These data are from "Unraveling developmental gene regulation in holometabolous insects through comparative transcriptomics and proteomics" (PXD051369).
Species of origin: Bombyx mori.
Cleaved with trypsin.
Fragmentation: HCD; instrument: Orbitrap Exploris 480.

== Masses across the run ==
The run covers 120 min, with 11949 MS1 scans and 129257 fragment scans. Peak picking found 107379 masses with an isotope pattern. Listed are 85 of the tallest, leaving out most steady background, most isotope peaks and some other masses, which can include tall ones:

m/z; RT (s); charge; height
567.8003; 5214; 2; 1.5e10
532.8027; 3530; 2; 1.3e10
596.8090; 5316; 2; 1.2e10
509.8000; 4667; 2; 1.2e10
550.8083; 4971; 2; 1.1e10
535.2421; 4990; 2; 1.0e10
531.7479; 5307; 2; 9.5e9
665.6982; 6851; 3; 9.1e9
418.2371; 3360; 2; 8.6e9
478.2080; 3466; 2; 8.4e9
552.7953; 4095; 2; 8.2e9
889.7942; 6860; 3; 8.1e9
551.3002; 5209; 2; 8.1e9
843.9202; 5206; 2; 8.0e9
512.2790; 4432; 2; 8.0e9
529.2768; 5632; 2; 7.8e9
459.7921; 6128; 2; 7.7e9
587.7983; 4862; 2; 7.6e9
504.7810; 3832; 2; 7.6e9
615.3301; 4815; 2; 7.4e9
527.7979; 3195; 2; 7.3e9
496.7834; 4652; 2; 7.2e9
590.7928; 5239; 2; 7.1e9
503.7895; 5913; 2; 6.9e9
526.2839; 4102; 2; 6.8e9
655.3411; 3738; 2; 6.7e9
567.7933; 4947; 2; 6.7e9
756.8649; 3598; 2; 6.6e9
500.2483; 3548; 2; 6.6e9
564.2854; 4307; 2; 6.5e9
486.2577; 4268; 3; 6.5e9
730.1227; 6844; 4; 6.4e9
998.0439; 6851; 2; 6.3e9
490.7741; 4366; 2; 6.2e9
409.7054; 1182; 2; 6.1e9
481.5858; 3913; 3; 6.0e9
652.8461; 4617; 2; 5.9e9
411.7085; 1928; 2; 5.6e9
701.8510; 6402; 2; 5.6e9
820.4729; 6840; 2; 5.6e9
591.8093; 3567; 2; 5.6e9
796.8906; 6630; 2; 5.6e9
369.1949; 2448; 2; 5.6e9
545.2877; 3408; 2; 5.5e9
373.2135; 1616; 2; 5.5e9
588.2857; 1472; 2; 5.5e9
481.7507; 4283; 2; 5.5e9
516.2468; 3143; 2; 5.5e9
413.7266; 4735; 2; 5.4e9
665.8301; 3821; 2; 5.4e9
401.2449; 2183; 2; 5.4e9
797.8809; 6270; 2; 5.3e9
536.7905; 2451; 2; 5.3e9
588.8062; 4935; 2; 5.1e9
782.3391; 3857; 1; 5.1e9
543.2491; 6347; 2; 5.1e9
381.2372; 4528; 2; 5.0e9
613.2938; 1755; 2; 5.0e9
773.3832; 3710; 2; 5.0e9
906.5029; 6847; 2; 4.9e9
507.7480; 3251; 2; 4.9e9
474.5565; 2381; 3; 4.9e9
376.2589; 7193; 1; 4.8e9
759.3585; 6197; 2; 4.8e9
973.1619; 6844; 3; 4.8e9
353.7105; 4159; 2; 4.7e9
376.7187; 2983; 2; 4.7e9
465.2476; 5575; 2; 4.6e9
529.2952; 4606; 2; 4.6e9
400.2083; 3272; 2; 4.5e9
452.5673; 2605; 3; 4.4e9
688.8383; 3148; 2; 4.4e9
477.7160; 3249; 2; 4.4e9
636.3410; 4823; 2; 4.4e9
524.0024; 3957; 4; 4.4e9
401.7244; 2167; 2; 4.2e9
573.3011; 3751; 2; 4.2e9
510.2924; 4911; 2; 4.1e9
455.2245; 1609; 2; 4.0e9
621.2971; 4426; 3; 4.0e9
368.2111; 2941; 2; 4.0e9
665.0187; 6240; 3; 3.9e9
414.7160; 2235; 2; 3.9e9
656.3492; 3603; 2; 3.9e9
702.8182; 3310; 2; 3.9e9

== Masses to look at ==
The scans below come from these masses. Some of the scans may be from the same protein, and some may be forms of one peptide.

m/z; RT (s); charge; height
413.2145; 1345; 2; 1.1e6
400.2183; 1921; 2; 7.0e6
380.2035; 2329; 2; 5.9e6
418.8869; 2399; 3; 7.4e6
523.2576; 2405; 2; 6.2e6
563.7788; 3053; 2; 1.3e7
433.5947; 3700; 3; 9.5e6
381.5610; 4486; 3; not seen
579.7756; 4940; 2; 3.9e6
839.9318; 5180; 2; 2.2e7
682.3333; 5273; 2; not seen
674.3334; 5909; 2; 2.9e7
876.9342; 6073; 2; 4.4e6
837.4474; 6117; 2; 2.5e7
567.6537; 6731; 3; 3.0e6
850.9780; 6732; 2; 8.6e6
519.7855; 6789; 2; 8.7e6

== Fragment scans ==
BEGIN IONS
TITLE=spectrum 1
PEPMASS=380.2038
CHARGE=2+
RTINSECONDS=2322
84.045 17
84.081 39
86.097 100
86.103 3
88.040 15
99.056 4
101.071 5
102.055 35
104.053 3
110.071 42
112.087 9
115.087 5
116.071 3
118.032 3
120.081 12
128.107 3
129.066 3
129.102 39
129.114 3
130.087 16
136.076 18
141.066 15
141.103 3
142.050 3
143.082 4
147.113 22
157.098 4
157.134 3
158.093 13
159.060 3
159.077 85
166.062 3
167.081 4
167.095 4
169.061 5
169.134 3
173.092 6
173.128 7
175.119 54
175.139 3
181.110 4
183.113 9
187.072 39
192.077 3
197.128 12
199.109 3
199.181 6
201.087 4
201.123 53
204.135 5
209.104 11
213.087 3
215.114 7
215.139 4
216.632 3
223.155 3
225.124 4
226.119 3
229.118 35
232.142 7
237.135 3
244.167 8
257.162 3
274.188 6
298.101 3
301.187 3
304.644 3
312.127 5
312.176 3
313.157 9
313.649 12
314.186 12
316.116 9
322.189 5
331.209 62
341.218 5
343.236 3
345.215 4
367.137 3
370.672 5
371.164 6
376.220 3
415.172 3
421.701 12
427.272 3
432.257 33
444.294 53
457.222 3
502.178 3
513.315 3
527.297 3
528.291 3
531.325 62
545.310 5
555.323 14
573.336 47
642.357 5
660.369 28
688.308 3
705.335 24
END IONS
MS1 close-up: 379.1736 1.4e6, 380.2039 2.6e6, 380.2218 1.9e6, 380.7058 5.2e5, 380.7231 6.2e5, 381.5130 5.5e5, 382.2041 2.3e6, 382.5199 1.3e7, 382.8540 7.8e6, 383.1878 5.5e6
Leading candidate: DAELGVR
Chance of being right: 0.98
Assignments:
ion	m/z
imm E-H2O	84.045
imm L/I	86.097
a1	88.040
imm E	102.055
imm R-NH3	112.087
imm R	129.114
y1-NH3	158.093
a2	159.077
b2-H2O	169.061
y1	175.119
b2	187.072
y2-NH3	257.162
y2	274.188
b3-H2O	298.101
y3-NH3	314.186
b3	316.116
y3	331.209
y4-NH3	427.272
y4	444.294
y5-H2O	555.323
y5	573.336

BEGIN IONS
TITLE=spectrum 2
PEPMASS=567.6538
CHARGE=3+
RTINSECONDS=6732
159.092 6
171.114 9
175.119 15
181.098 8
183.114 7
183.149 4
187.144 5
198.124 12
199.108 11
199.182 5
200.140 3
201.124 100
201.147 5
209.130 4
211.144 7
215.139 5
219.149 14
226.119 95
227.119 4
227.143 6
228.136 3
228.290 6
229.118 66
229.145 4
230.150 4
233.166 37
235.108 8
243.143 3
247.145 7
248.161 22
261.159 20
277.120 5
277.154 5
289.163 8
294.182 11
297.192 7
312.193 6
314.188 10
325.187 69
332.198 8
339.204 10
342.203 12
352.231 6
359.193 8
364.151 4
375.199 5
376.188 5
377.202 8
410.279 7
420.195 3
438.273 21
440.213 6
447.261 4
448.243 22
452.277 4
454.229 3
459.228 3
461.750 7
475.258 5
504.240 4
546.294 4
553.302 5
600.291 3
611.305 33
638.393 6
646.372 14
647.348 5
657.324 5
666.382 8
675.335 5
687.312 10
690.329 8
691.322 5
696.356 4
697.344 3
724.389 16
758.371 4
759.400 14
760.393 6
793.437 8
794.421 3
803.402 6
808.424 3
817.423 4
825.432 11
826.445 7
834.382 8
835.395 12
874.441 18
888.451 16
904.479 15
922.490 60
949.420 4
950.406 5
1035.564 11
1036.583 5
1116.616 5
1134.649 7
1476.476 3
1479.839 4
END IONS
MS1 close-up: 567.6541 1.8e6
Leading candidate: DLLPQVLPTIYAETK
Chance of being right: 0.99
Assignments:
ion	m/z
a2	201.124
b2	229.118
y2-H2O	230.150
y2	248.161
LPT-H2O internal	294.182
LPT internal	312.193
PQV internal	325.187
LPQ internal	339.204
b3	342.203
y3-H2O	359.193
YAE internal	364.151
y3	377.202
LPQV internal	438.273
y4	448.243
y8²⁺	461.750
PTIY internal	475.258
PTIYA internal	546.294
y5	611.305
a6	638.393
b6	666.382
PTIYAE internal	675.335
y6	724.389
y7-NH3	808.424
y7	825.432
y8-H2O	904.479
y8	922.490
y9	1035.564
y10-H2O	1116.616
y10	1134.649

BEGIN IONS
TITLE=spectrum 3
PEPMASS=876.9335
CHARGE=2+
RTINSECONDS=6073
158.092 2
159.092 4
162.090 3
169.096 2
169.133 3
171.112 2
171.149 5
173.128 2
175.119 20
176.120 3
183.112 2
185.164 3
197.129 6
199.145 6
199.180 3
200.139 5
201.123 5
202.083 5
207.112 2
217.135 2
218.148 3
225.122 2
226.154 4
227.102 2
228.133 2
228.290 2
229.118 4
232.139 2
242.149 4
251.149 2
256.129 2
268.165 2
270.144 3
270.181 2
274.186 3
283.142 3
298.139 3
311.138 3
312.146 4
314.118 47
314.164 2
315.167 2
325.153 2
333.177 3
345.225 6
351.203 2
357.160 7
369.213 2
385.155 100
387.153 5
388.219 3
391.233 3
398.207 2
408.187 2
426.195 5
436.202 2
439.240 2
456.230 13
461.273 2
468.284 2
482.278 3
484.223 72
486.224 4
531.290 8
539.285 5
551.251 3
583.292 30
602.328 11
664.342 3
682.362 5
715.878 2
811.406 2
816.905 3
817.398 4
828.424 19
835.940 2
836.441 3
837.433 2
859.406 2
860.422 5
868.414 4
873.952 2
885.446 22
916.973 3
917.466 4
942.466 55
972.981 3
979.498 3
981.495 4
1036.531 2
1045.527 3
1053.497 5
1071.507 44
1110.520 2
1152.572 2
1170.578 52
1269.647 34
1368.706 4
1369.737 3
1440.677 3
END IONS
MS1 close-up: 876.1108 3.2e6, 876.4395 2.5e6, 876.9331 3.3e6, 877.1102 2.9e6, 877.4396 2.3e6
Leading candidate: C[Pyro-carbamidomethyl]VAAVVVEGGPEAGEAVR
Chance of being right: 0.70
Assignments:
ion	m/z
y1-NH3	158.092
VA internal	171.112
VV-CO internal	171.149
y1	175.119
VV internal	199.145
VE-CO internal	201.123
PE internal	227.102
VE internal	229.118
VAA internal	242.149
AVV internal	270.181
y2	274.186
PEA internal	298.139
b3	314.118
y3	345.225
a4	357.160
b4	385.155
EAGE internal	387.153
a5	456.230
b5	484.223
y5	531.290
b6	583.292
y6	602.328
b7	682.362
b8	811.406
y8	828.424
y9	885.446
y10	942.466
y11-H2O	1053.497
y11	1071.507
y12-H2O	1152.572
y12	1170.578
y13	1269.647
y14	1368.706

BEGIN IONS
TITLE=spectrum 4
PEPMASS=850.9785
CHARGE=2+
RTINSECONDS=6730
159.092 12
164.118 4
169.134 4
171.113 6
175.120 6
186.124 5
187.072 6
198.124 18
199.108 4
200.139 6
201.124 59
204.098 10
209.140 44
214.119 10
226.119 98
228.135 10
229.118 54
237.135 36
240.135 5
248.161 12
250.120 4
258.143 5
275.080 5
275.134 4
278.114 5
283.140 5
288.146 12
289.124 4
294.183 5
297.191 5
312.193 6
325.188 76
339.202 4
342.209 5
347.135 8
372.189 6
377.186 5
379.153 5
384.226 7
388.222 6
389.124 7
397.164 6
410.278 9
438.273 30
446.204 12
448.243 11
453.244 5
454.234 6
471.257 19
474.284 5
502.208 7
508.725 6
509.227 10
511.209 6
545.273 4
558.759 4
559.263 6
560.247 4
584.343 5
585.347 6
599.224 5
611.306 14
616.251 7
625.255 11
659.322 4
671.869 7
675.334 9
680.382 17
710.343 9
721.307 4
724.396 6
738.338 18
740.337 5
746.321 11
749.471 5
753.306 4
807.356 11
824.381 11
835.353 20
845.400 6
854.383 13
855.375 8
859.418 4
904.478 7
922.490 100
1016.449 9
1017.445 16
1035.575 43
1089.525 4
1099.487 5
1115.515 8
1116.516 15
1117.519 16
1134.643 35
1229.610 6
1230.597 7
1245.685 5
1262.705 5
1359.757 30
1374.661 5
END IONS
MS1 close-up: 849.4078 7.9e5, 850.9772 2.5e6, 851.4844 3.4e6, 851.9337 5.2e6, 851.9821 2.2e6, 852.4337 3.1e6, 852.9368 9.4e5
The same neutral mass as scan 2, in a different charge state and at about the same time. Shared peaks include that scan's b2, y2, y4, y5, y6, y8, y9 and y10.
Leading candidate: DLLPQVLPTIYAETK
Chance of being right: 0.99
Assignments:
ion	m/z
a2	201.124
b2	229.118
y2	248.161
LPT-H2O internal	294.183
LPT internal	312.193
PQV internal	325.188
LPQ internal	339.202
LPQV internal	438.273
y4	448.243
y5	611.306
y12-NH3²⁺	671.869
PTIYAE internal	675.334
y12²⁺	680.382
y6	724.396
y8-H2O	904.478
y8	922.490
y9	1035.575
y10	1134.643
y11-NH3	1245.685
y11	1262.705
y12	1359.757

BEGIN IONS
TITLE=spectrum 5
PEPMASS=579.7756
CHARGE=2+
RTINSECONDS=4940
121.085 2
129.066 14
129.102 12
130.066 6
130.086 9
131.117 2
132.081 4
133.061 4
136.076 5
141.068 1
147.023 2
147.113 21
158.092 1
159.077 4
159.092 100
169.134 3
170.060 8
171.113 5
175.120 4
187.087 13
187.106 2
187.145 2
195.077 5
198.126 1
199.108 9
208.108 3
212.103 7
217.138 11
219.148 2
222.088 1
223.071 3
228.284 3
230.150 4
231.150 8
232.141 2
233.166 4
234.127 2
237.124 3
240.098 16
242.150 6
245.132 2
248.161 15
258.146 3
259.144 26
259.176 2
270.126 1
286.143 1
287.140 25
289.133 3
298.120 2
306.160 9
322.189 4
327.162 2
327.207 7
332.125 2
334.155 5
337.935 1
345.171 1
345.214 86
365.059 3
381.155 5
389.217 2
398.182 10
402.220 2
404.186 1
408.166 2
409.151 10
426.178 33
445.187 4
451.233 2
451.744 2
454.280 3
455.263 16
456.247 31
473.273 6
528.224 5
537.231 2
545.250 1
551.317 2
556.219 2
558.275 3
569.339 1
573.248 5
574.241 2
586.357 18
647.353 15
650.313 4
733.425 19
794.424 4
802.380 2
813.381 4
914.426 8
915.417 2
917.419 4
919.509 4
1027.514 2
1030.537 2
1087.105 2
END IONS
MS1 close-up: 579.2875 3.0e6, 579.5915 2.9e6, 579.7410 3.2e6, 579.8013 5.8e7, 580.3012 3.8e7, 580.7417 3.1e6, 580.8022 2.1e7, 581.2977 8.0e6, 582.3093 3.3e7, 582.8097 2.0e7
Leading candidate: MLTYLMC[Carbamidomethyl]AR
Chance of being right: 0.90
Assignments:
ion	m/z
imm Y	136.076
y1-NH3	158.092
y1	175.120
a2	217.138
b2	245.132
y4	537.231
y5	650.313
y6	813.381
y7	914.426
y8	1027.514

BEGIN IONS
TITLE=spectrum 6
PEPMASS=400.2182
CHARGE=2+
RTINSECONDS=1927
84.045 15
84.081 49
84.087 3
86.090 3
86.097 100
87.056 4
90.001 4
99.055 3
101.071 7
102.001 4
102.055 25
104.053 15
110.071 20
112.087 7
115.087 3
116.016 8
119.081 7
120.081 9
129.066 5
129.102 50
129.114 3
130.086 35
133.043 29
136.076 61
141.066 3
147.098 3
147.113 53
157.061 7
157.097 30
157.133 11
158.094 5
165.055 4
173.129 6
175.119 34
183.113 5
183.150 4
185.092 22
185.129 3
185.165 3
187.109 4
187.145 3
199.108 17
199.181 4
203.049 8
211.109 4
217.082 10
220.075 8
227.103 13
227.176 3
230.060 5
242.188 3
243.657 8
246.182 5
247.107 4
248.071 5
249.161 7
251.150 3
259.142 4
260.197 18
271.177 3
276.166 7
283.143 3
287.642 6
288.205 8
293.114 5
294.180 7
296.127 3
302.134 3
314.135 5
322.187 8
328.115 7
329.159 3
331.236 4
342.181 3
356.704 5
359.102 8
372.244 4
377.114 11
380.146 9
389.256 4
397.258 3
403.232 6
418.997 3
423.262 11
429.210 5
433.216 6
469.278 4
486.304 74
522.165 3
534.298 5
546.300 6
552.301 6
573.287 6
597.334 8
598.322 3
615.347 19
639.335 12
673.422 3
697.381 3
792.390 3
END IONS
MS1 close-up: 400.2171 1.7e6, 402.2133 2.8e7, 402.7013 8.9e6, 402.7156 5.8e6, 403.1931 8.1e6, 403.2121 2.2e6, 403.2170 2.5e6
Leading candidate: SPEPLTR
Chance of being right: 0.99
Assignments:
ion	m/z
imm E-H2O	84.045
imm L/I	86.097
imm E	102.055
imm R-NH3	112.087
imm R	129.114
a2	157.097
y1-NH3	158.094
y1	175.119
b2	185.092
y4²⁺	243.657
y2-NH3	259.142
y2	276.166
b3-H2O	296.127
b3	314.135
y6²⁺	356.704
y3	389.256
y4-NH3	469.278
y4	486.304
y5-H2O	597.334
y5-NH3	598.322
y5	615.347

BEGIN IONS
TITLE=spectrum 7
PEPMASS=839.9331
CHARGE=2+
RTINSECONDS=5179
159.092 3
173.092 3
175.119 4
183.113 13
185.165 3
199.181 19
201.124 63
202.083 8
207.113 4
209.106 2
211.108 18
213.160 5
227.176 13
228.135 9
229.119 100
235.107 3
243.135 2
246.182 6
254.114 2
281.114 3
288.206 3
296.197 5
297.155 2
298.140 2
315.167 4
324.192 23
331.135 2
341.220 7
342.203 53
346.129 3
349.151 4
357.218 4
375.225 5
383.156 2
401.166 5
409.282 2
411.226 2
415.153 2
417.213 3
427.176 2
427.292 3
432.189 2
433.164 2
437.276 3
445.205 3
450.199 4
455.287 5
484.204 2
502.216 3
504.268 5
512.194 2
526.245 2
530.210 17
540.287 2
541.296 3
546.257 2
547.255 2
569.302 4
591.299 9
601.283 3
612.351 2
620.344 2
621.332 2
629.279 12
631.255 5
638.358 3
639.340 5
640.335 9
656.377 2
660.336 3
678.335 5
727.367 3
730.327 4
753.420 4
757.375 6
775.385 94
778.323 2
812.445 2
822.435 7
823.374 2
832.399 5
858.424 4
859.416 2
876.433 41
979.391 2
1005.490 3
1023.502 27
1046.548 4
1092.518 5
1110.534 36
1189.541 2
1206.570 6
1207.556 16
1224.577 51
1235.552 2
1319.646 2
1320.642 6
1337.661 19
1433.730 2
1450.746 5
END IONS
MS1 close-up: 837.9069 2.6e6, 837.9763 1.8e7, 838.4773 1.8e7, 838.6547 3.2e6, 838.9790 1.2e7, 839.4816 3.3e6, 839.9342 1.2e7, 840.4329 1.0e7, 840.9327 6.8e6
Leading candidate: EVLLNSFTPSSEEVK
Chance of being right: 0.99
Assignments:
ion	m/z
VL-CO internal	185.165
LL-CO internal	199.181
a2	201.124
NS internal	202.083
SF-CO internal	207.113
b2-H2O	211.108
VL internal	213.160
LL internal	227.176
LN internal	228.135
b2	229.119
SF internal	235.107
y2	246.182
LNS-H2O internal	297.155
LNS internal	315.167
b3-H2O	324.192
LLN internal	341.220
b3	342.203
NSF internal	349.151
y3-H2O	357.218
y3	375.225
PSSE internal	401.166
a4	427.292
b4-H2O	437.276
NSFT internal	450.199
b4	455.287
y4	504.268
PSSEE internal	530.210
y10-NH3²⁺	547.255
y5	591.299
PSSEEV internal	629.279
b6-H2O	638.358
b6-NH3	639.340
y6	678.335
y7-H2O	757.375
y7	775.385
y8-H2O	858.424
y8	876.433
y9-H2O	1005.490
y9	1023.502
y10-H2O	1092.518
y10	1110.534
y11-H2O	1206.570
y11-NH3	1207.556
y11	1224.577
y12-H2O	1319.646
y12-NH3	1320.642
y12	1337.661
y13-NH3	1433.730
y13	1450.746

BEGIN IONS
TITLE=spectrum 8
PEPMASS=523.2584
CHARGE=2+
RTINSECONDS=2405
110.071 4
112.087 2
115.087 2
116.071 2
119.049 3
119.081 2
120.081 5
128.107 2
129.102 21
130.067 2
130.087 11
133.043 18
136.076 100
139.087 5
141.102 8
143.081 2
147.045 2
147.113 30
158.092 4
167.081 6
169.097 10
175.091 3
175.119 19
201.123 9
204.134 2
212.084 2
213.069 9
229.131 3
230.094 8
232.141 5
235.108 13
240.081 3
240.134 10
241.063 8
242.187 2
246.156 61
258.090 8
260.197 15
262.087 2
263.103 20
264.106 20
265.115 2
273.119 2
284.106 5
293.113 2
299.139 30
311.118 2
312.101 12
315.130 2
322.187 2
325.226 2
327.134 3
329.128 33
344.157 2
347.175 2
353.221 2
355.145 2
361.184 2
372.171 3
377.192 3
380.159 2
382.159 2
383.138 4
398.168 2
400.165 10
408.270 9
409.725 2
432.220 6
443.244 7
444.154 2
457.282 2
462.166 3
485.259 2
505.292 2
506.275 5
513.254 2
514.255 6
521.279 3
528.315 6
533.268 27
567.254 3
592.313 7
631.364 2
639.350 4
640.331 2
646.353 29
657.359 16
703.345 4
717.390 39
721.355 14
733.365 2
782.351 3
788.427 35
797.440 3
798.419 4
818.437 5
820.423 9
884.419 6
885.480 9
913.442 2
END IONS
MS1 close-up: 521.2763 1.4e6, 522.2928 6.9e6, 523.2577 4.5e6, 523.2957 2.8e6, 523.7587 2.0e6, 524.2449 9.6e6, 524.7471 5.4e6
Leading candidate: C[Carbamidomethyl]PAALTADAR
Chance of being right: 0.99
Assignments:
ion	m/z
imm R-NH3	112.087
a1	133.043
y1-NH3	158.092
y1	175.119
y2-NH3	229.131
a2	230.094
b2-H2O	240.081
PAA internal	240.134
y2	246.156
b2	258.090
b3-H2O	311.118
b3	329.128
y3-NH3	344.157
PAAL internal	353.221
y3	361.184
a4	372.171
b4-H2O	382.159
b4	400.165
y4	432.220
y9²⁺	443.244
b5	513.254
p-H2O²⁺	514.255
y5	533.268
y6	646.353
y7	717.390
b8-H2O	782.351
y8	788.427
y9	885.480
Likely co-fragmented peptide: YYEANM[Oxidation]IK, 2+, precursor 524.24. Ions: y1 147.113, y2 260.197, b2 327.134, y4 521.279, y5 592.313, y6 721.355, y7 884.419

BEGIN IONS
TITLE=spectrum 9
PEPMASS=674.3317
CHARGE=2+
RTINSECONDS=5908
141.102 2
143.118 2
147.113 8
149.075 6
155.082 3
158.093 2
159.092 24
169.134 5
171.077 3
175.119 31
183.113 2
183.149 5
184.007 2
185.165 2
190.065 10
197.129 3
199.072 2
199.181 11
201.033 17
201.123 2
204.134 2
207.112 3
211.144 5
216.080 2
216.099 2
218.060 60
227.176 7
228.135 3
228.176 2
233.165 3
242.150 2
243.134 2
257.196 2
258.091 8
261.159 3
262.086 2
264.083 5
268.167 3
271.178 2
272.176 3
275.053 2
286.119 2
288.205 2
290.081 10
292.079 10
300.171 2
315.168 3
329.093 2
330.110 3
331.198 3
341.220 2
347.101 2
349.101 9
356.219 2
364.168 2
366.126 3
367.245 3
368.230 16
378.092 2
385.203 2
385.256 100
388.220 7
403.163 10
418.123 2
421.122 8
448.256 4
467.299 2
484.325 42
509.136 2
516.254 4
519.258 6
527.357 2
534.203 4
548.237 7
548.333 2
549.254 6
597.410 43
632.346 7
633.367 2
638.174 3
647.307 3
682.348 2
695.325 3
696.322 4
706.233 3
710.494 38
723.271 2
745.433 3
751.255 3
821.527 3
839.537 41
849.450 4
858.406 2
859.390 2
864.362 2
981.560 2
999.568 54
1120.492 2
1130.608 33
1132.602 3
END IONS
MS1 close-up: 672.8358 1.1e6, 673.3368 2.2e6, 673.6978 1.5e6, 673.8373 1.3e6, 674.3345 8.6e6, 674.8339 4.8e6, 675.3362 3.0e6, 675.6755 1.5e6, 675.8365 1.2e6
Leading candidate: GC[Carbamidomethyl]MC[Carbamidomethyl]ELLVPLR
Chance of being right: 0.99
Assignments:
ion	m/z
y1-NH3	158.093
VP-CO internal	169.134
y1	175.119
PL-CO internal	183.149
a2	190.065
VP internal	197.129
LL-CO internal	199.181
PL internal	211.144
b2	218.060
LL internal	227.176
EL internal	243.134
C[Carbamidomethyl]E-CO internal	262.086
C[Carbamidomethyl]M-CO internal	264.083
y2-NH3	271.178
y2	288.205
C[Carbamidomethyl]E internal	290.081
C[Carbamidomethyl]M internal	292.079
b3	349.101
ELL internal	356.219
y3-H2O	367.245
y3-NH3	368.230
y3	385.256
C[Carbamidomethyl]EL internal	403.163
MC[Carbamidomethyl]E internal	421.122
y4-NH3	467.299
y4	484.325
b4	509.136
MC[Carbamidomethyl]EL internal	534.203
y5	597.410
b5	638.174
y6	710.494
b6	751.255
y7-H2O	821.527
y7	839.537
y8-H2O	981.560
y8	999.568
y9	1130.608

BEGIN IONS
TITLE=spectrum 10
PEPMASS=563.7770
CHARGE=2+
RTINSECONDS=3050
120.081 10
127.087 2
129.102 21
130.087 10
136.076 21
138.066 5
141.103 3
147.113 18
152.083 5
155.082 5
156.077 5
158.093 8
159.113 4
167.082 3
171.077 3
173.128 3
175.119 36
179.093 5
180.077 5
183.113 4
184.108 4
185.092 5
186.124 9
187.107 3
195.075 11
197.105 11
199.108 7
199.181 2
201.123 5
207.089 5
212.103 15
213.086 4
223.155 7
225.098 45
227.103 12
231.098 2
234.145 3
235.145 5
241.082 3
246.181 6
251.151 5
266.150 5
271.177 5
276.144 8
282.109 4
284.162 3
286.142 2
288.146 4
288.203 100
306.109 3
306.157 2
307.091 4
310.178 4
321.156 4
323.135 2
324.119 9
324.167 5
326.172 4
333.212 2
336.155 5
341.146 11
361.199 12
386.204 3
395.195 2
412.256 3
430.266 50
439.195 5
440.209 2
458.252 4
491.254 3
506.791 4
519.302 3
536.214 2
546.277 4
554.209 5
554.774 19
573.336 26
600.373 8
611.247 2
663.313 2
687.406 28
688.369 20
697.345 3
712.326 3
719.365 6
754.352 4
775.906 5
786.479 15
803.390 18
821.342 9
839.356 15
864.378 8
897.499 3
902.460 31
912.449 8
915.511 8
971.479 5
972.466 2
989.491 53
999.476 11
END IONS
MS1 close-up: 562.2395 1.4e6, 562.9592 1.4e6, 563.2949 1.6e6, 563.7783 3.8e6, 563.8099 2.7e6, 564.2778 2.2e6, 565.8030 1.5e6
Leading candidate: HSVDDGLDLR
Chance of being right: 0.99
Assignments:
ion	m/z
y1-NH3	158.093
SV-CO internal	159.113
y1	175.119
SV internal	187.107
a2	197.105
b2-H2O	207.089
b2	225.098
y2-NH3	271.177
DGL internal	286.142
y2	288.203
b3-H2O	306.157
b3	324.167
y3-NH3	386.204
b4	439.195
b5-H2O	536.214
p-H2O²⁺	554.774
y5	573.336
b6	611.247
y6	688.369
y7	803.390
b8-H2O	821.342
b8	839.356
y8	902.460
y9-H2O	971.479
y9-NH3	972.466
y9	989.491

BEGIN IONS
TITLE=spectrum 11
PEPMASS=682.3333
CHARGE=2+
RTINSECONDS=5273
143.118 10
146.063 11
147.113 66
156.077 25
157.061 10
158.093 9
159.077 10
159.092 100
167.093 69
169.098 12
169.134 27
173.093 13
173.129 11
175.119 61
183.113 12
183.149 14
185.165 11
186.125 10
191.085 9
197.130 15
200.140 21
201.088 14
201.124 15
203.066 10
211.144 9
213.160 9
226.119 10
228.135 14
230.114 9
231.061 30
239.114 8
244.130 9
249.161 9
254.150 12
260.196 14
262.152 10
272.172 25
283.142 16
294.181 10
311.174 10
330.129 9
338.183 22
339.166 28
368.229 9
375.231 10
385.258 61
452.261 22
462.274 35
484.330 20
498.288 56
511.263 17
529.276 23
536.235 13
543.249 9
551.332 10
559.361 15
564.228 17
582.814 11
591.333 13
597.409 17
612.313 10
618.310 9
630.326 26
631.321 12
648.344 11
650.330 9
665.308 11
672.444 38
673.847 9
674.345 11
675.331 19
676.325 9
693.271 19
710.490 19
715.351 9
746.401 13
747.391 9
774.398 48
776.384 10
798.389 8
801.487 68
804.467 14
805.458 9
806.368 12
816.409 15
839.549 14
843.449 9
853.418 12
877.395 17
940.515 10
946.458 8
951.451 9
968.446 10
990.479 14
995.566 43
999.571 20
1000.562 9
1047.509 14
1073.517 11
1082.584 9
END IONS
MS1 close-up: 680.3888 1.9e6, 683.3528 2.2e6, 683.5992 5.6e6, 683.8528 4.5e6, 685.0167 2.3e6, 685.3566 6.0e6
Against scan 9, this peptide measures about 16.00 Da heavier. Shared peaks include scan 9's y1, y3, y4, y5, y6, y7 and y8.
Leading candidate: GC[Carbamidomethyl]M[Oxidation]C[Carbamidomethyl]ELLVPLR
Chance of being right: 0.90
Assignments:
ion	m/z
y1-NH3	158.093
y1	175.119
y3-NH3	368.229
y3	385.258
y4	484.330
y5	597.409
p-CH4SO²⁺	650.330
y6	710.490
y7	839.549
y8	999.571

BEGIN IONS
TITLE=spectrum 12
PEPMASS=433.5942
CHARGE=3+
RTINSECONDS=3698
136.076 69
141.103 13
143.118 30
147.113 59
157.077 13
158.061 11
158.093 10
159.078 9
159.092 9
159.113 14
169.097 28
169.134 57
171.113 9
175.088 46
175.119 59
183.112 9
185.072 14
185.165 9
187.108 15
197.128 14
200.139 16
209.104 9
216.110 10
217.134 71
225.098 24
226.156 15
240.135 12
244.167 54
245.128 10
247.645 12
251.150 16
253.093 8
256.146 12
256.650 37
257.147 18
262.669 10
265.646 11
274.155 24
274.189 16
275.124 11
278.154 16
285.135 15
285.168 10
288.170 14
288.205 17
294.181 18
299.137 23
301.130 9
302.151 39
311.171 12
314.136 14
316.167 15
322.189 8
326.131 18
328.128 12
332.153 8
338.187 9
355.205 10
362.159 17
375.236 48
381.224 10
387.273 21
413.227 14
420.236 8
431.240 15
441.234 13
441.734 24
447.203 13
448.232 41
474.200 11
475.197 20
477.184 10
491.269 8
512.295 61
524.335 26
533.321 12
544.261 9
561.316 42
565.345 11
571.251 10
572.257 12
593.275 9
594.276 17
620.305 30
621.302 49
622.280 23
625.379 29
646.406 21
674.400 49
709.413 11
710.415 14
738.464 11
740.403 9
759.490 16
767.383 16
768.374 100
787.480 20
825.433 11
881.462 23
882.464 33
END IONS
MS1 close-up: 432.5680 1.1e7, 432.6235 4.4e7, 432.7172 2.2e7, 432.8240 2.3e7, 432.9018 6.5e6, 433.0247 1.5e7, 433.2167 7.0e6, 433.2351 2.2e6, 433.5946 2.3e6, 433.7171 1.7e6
Leading candidate: RQYLLLHSLR
Chance of being right: 0.99
Assignments:
ion	m/z
imm Y	136.076
y1-NH3	158.093
y1	175.119
y4-H2O²⁺	247.645
y4²⁺	256.650
b2	285.168
y2	288.205
y3	375.236
a3	420.236
b3	448.232
y4	512.295
a4	533.321
b4	561.316
y5	625.379
a5	646.406
b5	674.400
y6	738.464
a6	759.490
b6	787.480

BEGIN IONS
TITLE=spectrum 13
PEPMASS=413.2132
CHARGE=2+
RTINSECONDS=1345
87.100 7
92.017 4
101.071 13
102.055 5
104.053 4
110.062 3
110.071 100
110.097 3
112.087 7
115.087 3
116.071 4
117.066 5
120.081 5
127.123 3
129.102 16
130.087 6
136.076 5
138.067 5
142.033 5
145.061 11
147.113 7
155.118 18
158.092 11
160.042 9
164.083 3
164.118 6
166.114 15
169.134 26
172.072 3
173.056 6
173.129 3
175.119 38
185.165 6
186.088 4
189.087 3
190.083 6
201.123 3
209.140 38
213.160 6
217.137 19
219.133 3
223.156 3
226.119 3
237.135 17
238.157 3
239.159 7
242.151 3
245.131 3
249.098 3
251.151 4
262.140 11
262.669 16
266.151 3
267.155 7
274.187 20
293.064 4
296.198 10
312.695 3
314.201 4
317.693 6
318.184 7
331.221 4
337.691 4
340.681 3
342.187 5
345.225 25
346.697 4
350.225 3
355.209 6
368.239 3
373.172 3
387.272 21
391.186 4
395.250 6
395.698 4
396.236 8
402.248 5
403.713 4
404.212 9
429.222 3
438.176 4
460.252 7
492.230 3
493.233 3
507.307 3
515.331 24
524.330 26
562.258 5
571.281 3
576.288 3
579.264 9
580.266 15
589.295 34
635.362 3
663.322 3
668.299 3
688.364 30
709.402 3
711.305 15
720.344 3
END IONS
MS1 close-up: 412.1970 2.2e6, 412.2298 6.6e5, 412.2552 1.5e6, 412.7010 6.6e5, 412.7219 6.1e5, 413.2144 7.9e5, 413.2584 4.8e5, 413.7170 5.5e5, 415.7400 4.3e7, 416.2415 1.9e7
Leading candidate: HVEDGLR
Chance of being right: 0.99
Assignments:
ion	m/z
imm E	102.055
imm H	110.071
imm R-NH3	112.087
y1-NH3	158.092
y1	175.119
a2	209.140
b2	237.135
y3	345.225
p-H2O²⁺	404.212
y4	460.252
y5-H2O	571.281
y5	589.295
y6	688.364
Likely co-fragmented peptide: IMSTEDK, 2+, precursor 412.20. Ions: y1 147.113, b2 245.131, y2 262.140, y3 391.186, y4 492.230, b5 562.258, y5 579.264

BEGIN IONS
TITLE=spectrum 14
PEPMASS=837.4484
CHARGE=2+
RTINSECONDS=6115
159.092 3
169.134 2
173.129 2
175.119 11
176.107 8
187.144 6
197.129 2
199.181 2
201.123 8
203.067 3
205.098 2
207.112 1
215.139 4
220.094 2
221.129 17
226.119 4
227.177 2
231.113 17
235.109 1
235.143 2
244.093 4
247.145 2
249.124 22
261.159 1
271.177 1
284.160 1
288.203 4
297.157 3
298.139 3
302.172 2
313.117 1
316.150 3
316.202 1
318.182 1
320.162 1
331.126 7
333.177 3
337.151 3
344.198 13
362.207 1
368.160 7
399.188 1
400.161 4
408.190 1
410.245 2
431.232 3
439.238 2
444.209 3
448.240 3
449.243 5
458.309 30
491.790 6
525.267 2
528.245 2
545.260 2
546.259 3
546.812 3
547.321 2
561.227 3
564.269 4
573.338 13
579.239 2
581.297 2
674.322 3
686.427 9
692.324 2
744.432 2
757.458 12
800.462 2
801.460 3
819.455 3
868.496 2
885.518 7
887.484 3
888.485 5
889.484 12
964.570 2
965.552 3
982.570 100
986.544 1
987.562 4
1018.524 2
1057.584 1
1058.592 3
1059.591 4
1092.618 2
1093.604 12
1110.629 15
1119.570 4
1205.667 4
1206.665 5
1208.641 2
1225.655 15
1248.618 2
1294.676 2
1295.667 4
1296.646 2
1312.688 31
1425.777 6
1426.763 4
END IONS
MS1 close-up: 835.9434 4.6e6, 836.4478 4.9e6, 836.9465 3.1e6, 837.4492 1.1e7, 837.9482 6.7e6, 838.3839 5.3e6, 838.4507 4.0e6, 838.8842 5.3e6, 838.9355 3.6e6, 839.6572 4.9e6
Leading candidate: FTISDQPQAIDGLLR
Chance of being right: 0.99
Assignments:
ion	m/z
IS-CO internal	173.129
y1	175.119
TI-CO internal	187.144
TI-H2O internal	197.129
LL-CO internal	199.181
IS internal	201.123
SD internal	203.067
TI internal	215.139
a2	221.129
QP internal	226.119
LL internal	227.177
b2-H2O	231.113
DQ internal	244.093
b2	249.124
y2-NH3	271.177
TIS-H2O internal	284.160
y2	288.203
PQA internal	297.157
ISD-H2O internal	298.139
TIS internal	302.172
SDQ-H2O internal	313.117
ISD internal	316.150
SDQ internal	331.126
b3-H2O	344.198
b3	362.207
b4-H2O	431.232
ISDQ internal	444.209
b4	449.243
y4	458.309
y9²⁺	491.790
PQAID internal	525.267
b5-H2O	546.259
y10-H2O²⁺	546.812
b5	564.269
y5	573.338
b6-H2O	674.322
y6	686.427
b6	692.324
y7	757.458
y8-NH3	868.496
y8	885.518
y9-NH3	965.552
y9	982.570
y10-H2O	1092.618
y10-NH3	1093.604
y10	1110.629
y11	1225.655
y12-H2O	1294.676
y12-NH3	1295.667
y12	1312.688
y13	1425.777

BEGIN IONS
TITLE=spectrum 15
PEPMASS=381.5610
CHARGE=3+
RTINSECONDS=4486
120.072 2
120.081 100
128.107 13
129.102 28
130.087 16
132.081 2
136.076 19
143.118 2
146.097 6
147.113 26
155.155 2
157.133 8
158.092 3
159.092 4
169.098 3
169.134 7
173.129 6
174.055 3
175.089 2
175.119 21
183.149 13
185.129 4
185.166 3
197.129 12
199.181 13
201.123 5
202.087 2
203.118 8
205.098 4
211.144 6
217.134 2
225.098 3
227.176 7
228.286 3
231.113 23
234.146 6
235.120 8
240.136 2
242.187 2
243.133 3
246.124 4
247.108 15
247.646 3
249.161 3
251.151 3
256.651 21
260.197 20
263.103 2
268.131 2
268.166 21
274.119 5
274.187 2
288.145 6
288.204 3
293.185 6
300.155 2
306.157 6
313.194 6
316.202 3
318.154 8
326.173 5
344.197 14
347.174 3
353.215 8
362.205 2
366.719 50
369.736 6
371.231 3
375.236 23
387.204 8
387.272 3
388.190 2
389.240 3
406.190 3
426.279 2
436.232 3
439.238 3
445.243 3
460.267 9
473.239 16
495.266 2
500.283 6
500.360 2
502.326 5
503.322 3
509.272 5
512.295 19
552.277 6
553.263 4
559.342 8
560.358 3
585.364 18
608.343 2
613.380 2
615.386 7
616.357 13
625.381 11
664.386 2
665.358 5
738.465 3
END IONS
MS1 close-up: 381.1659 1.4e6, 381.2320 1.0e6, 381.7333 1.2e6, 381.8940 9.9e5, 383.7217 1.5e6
Compared with scan 12, this peptide measures about 156.10 Da lighter. Shared peaks include scan 12's y1, y2, y3, y4, y4²⁺, y5 and y6.
Leading candidate: QYLLLHSLR
Chance of being right: 0.99
Assignments:
ion	m/z
imm Y	136.076
y1-NH3	158.092
y1	175.119
y4-H2O²⁺	247.646
y4²⁺	256.651
b2-H2O	274.119
y2	288.204
y5²⁺	313.194
y6²⁺	369.736
y3	375.236
b3-H2O	387.204
b3-NH3	388.190
y7²⁺	426.279
y4-NH3	495.266
b4-H2O	500.283
YLLL internal	503.322
y4	512.295
y5	625.381
y6	738.465

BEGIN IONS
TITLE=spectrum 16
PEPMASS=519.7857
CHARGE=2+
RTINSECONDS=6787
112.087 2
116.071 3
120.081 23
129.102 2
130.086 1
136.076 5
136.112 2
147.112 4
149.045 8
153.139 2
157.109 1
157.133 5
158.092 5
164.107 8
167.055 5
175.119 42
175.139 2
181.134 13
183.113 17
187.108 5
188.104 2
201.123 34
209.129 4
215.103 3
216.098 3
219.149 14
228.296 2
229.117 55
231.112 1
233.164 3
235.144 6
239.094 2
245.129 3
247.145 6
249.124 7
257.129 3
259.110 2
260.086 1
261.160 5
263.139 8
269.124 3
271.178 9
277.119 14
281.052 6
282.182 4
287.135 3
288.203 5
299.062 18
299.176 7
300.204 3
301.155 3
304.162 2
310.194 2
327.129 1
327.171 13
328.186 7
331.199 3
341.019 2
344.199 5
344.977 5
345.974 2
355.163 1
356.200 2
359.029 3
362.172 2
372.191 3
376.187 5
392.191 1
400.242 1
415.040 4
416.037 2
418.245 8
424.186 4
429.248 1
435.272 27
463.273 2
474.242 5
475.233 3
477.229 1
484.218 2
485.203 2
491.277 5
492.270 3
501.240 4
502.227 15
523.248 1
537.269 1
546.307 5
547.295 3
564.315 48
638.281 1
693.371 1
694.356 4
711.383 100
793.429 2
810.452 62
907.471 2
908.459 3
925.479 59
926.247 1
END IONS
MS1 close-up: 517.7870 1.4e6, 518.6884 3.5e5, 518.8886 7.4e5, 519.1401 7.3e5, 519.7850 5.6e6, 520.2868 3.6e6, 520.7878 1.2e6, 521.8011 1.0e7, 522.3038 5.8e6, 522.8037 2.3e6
Leading candidate: LDVFEFLR
Chance of being right: 0.99
Assignments:
ion	m/z
imm R-NH3	112.087
imm F	120.081
y1-H2O	157.109
y1-NH3	158.092
y1	175.119
DV-CO internal	187.108
a2	201.123
DV internal	215.103
VF-CO internal	219.149
b2	229.117
FL-CO internal	233.164
VF internal	247.145
FE-CO internal	249.124
FE-H2O internal	259.110
FL internal	261.160
y2-NH3	271.178
FE internal	277.119
y2	288.203
b3	328.186
DVF internal	362.172
VFE internal	376.187
y3-NH3	418.245
FEF internal	424.186
y3	435.272
FEFL internal	537.269
y4-H2O	546.307
y4	564.315
y5-H2O	693.371
y5-NH3	694.356
y5	711.383
y6-NH3	793.429
y6	810.452
y7-H2O	907.471
y7-NH3	908.459
y7	925.479

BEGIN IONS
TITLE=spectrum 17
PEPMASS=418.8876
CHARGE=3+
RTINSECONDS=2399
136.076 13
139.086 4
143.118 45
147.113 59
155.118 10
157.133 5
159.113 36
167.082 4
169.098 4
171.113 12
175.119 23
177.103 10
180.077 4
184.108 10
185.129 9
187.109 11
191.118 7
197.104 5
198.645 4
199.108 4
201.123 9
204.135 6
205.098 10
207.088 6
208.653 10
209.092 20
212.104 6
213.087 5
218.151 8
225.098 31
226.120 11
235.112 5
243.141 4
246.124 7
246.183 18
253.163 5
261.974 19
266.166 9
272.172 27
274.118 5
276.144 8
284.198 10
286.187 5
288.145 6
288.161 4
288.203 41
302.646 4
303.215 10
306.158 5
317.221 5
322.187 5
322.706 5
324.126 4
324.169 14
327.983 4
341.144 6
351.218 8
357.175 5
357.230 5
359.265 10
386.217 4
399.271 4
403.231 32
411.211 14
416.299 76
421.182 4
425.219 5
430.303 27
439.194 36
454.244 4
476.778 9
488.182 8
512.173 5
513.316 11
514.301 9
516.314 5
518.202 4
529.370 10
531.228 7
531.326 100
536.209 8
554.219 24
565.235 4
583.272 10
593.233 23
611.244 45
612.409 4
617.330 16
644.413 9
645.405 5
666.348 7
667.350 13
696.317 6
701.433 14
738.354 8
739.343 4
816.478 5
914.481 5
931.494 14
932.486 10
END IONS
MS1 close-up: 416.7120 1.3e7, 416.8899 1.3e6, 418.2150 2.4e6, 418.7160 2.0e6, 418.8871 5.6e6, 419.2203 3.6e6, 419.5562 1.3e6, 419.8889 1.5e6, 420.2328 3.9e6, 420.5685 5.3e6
Against scan 10, the neutral mass is about 128.10 Da heavier. Recurring here: that scan's b2, b3, b4 and b6. Moved by the same mass: scan 10's y1 to 303.215 (y2 here), y2 to 416.299 (y3 here), y5 to 701.433 (y6 here), y7 to 931.494 (y8 here).
Leading candidate: HSVDDGLDLRK
Chance of being right: 0.99
Assignments:
ion	m/z
GL-CO internal	143.118
y1	147.113
SV-CO internal	159.113
SV-H2O internal	169.098
GL internal	171.113
SV internal	187.109
a2	197.104
b2-H2O	207.088
y3²⁺	208.653
b2	225.098
y4²⁺	266.166
y2-NH3	286.187
y2	303.215
b3-H2O	306.158
y5²⁺	322.706
b3	324.169
y6²⁺	351.218
y3-NH3	399.271
y3	416.299
b4-H2O	421.182
b4	439.194
y4-H2O	513.316
y4-NH3	514.301
y4	531.326
b5-H2O	536.209
b5	554.219
b6-H2O	593.233
b6	611.244
y5	644.413
y6	701.433
y8	931.494

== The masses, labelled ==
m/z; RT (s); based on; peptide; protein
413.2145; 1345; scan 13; HVEDGLR; TATA-binding protein interacting (TIP20) domain-containing protein (A0A8R2GDZ6)
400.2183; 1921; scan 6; SPEPLTR; TATA-binding protein interacting (TIP20) domain-containing protein (A0A8R2GDZ6)
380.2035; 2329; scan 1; DAELGVR; TATA-binding protein interacting (TIP20) domain-containing protein (A0A8R2GDZ6)
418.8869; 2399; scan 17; HSVDDGLDLRK; TATA-binding protein interacting (TIP20) domain-containing protein (A0A8R2GDZ6)
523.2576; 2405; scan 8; C[Carbamidomethyl]PAALTADAR; TATA-binding protein interacting (TIP20) domain-containing protein (A0A8R2GDZ6)
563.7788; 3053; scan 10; HSVDDGLDLR; TATA-binding protein interacting (TIP20) domain-containing protein (A0A8R2GDZ6)
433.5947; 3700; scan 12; RQYLLLHSLR; TATA-binding protein interacting (TIP20) domain-containing protein (A0A8R2GDZ6)
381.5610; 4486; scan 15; QYLLLHSLR; TATA-binding protein interacting (TIP20) domain-containing protein (A0A8R2GDZ6)
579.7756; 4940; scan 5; MLTYLMC[Carbamidomethyl]AR; TATA-binding protein interacting (TIP20) domain-containing protein (A0A8R2GDZ6)
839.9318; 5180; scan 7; EVLLNSFTPSSEEVK; TATA-binding protein interacting (TIP20) domain-containing protein (A0A8R2GDZ6)
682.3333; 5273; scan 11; GC[Carbamidomethyl]M[Oxidation]C[Carbamidomethyl]ELLVPLR; TATA-binding protein interacting (TIP20) domain-containing protein (A0A8R2GDZ6)
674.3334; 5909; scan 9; GC[Carbamidomethyl]MC[Carbamidomethyl]ELLVPLR; TATA-binding protein interacting (TIP20) domain-containing protein (A0A8R2GDZ6)
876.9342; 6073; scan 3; C[Pyro-carbamidomethyl]VAAVVVEGGPEAGEAVR (uncertain); TATA-binding protein interacting (TIP20) domain-containing protein (A0A8R2GDZ6), if the peptide is right
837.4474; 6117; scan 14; FTISDQPQAIDGLLR; TATA-binding protein interacting (TIP20) domain-containing protein (A0A8R2GDZ6)
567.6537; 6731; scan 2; DLLPQVLPTIYAETK; TATA-binding protein interacting (TIP20) domain-containing protein (A0A8R2GDZ6)
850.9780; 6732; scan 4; DLLPQVLPTIYAETK; TATA-binding protein interacting (TIP20) domain-containing protein (A0A8R2GDZ6)
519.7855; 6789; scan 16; LDVFEFLR; TATA-binding protein interacting (TIP20) domain-containing protein (A0A8R2GDZ6)

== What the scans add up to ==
- Scans 1, 2, 4, 5, 6, 7, 8, 9, 10, 11, 12, 13, 14, 15, 16 and 17: 14 peptides of TATA-binding protein interacting (TIP20) domain-containing protein (A0A8R2GDZ6). These scans cover residues 736-745, 876-890, 922-931, 998-1004, 1013-1045, 1065-1079, 1095-1105, 1122-1136 and 1143-1151 of its 1255 residues. Scan 3 may belong here too.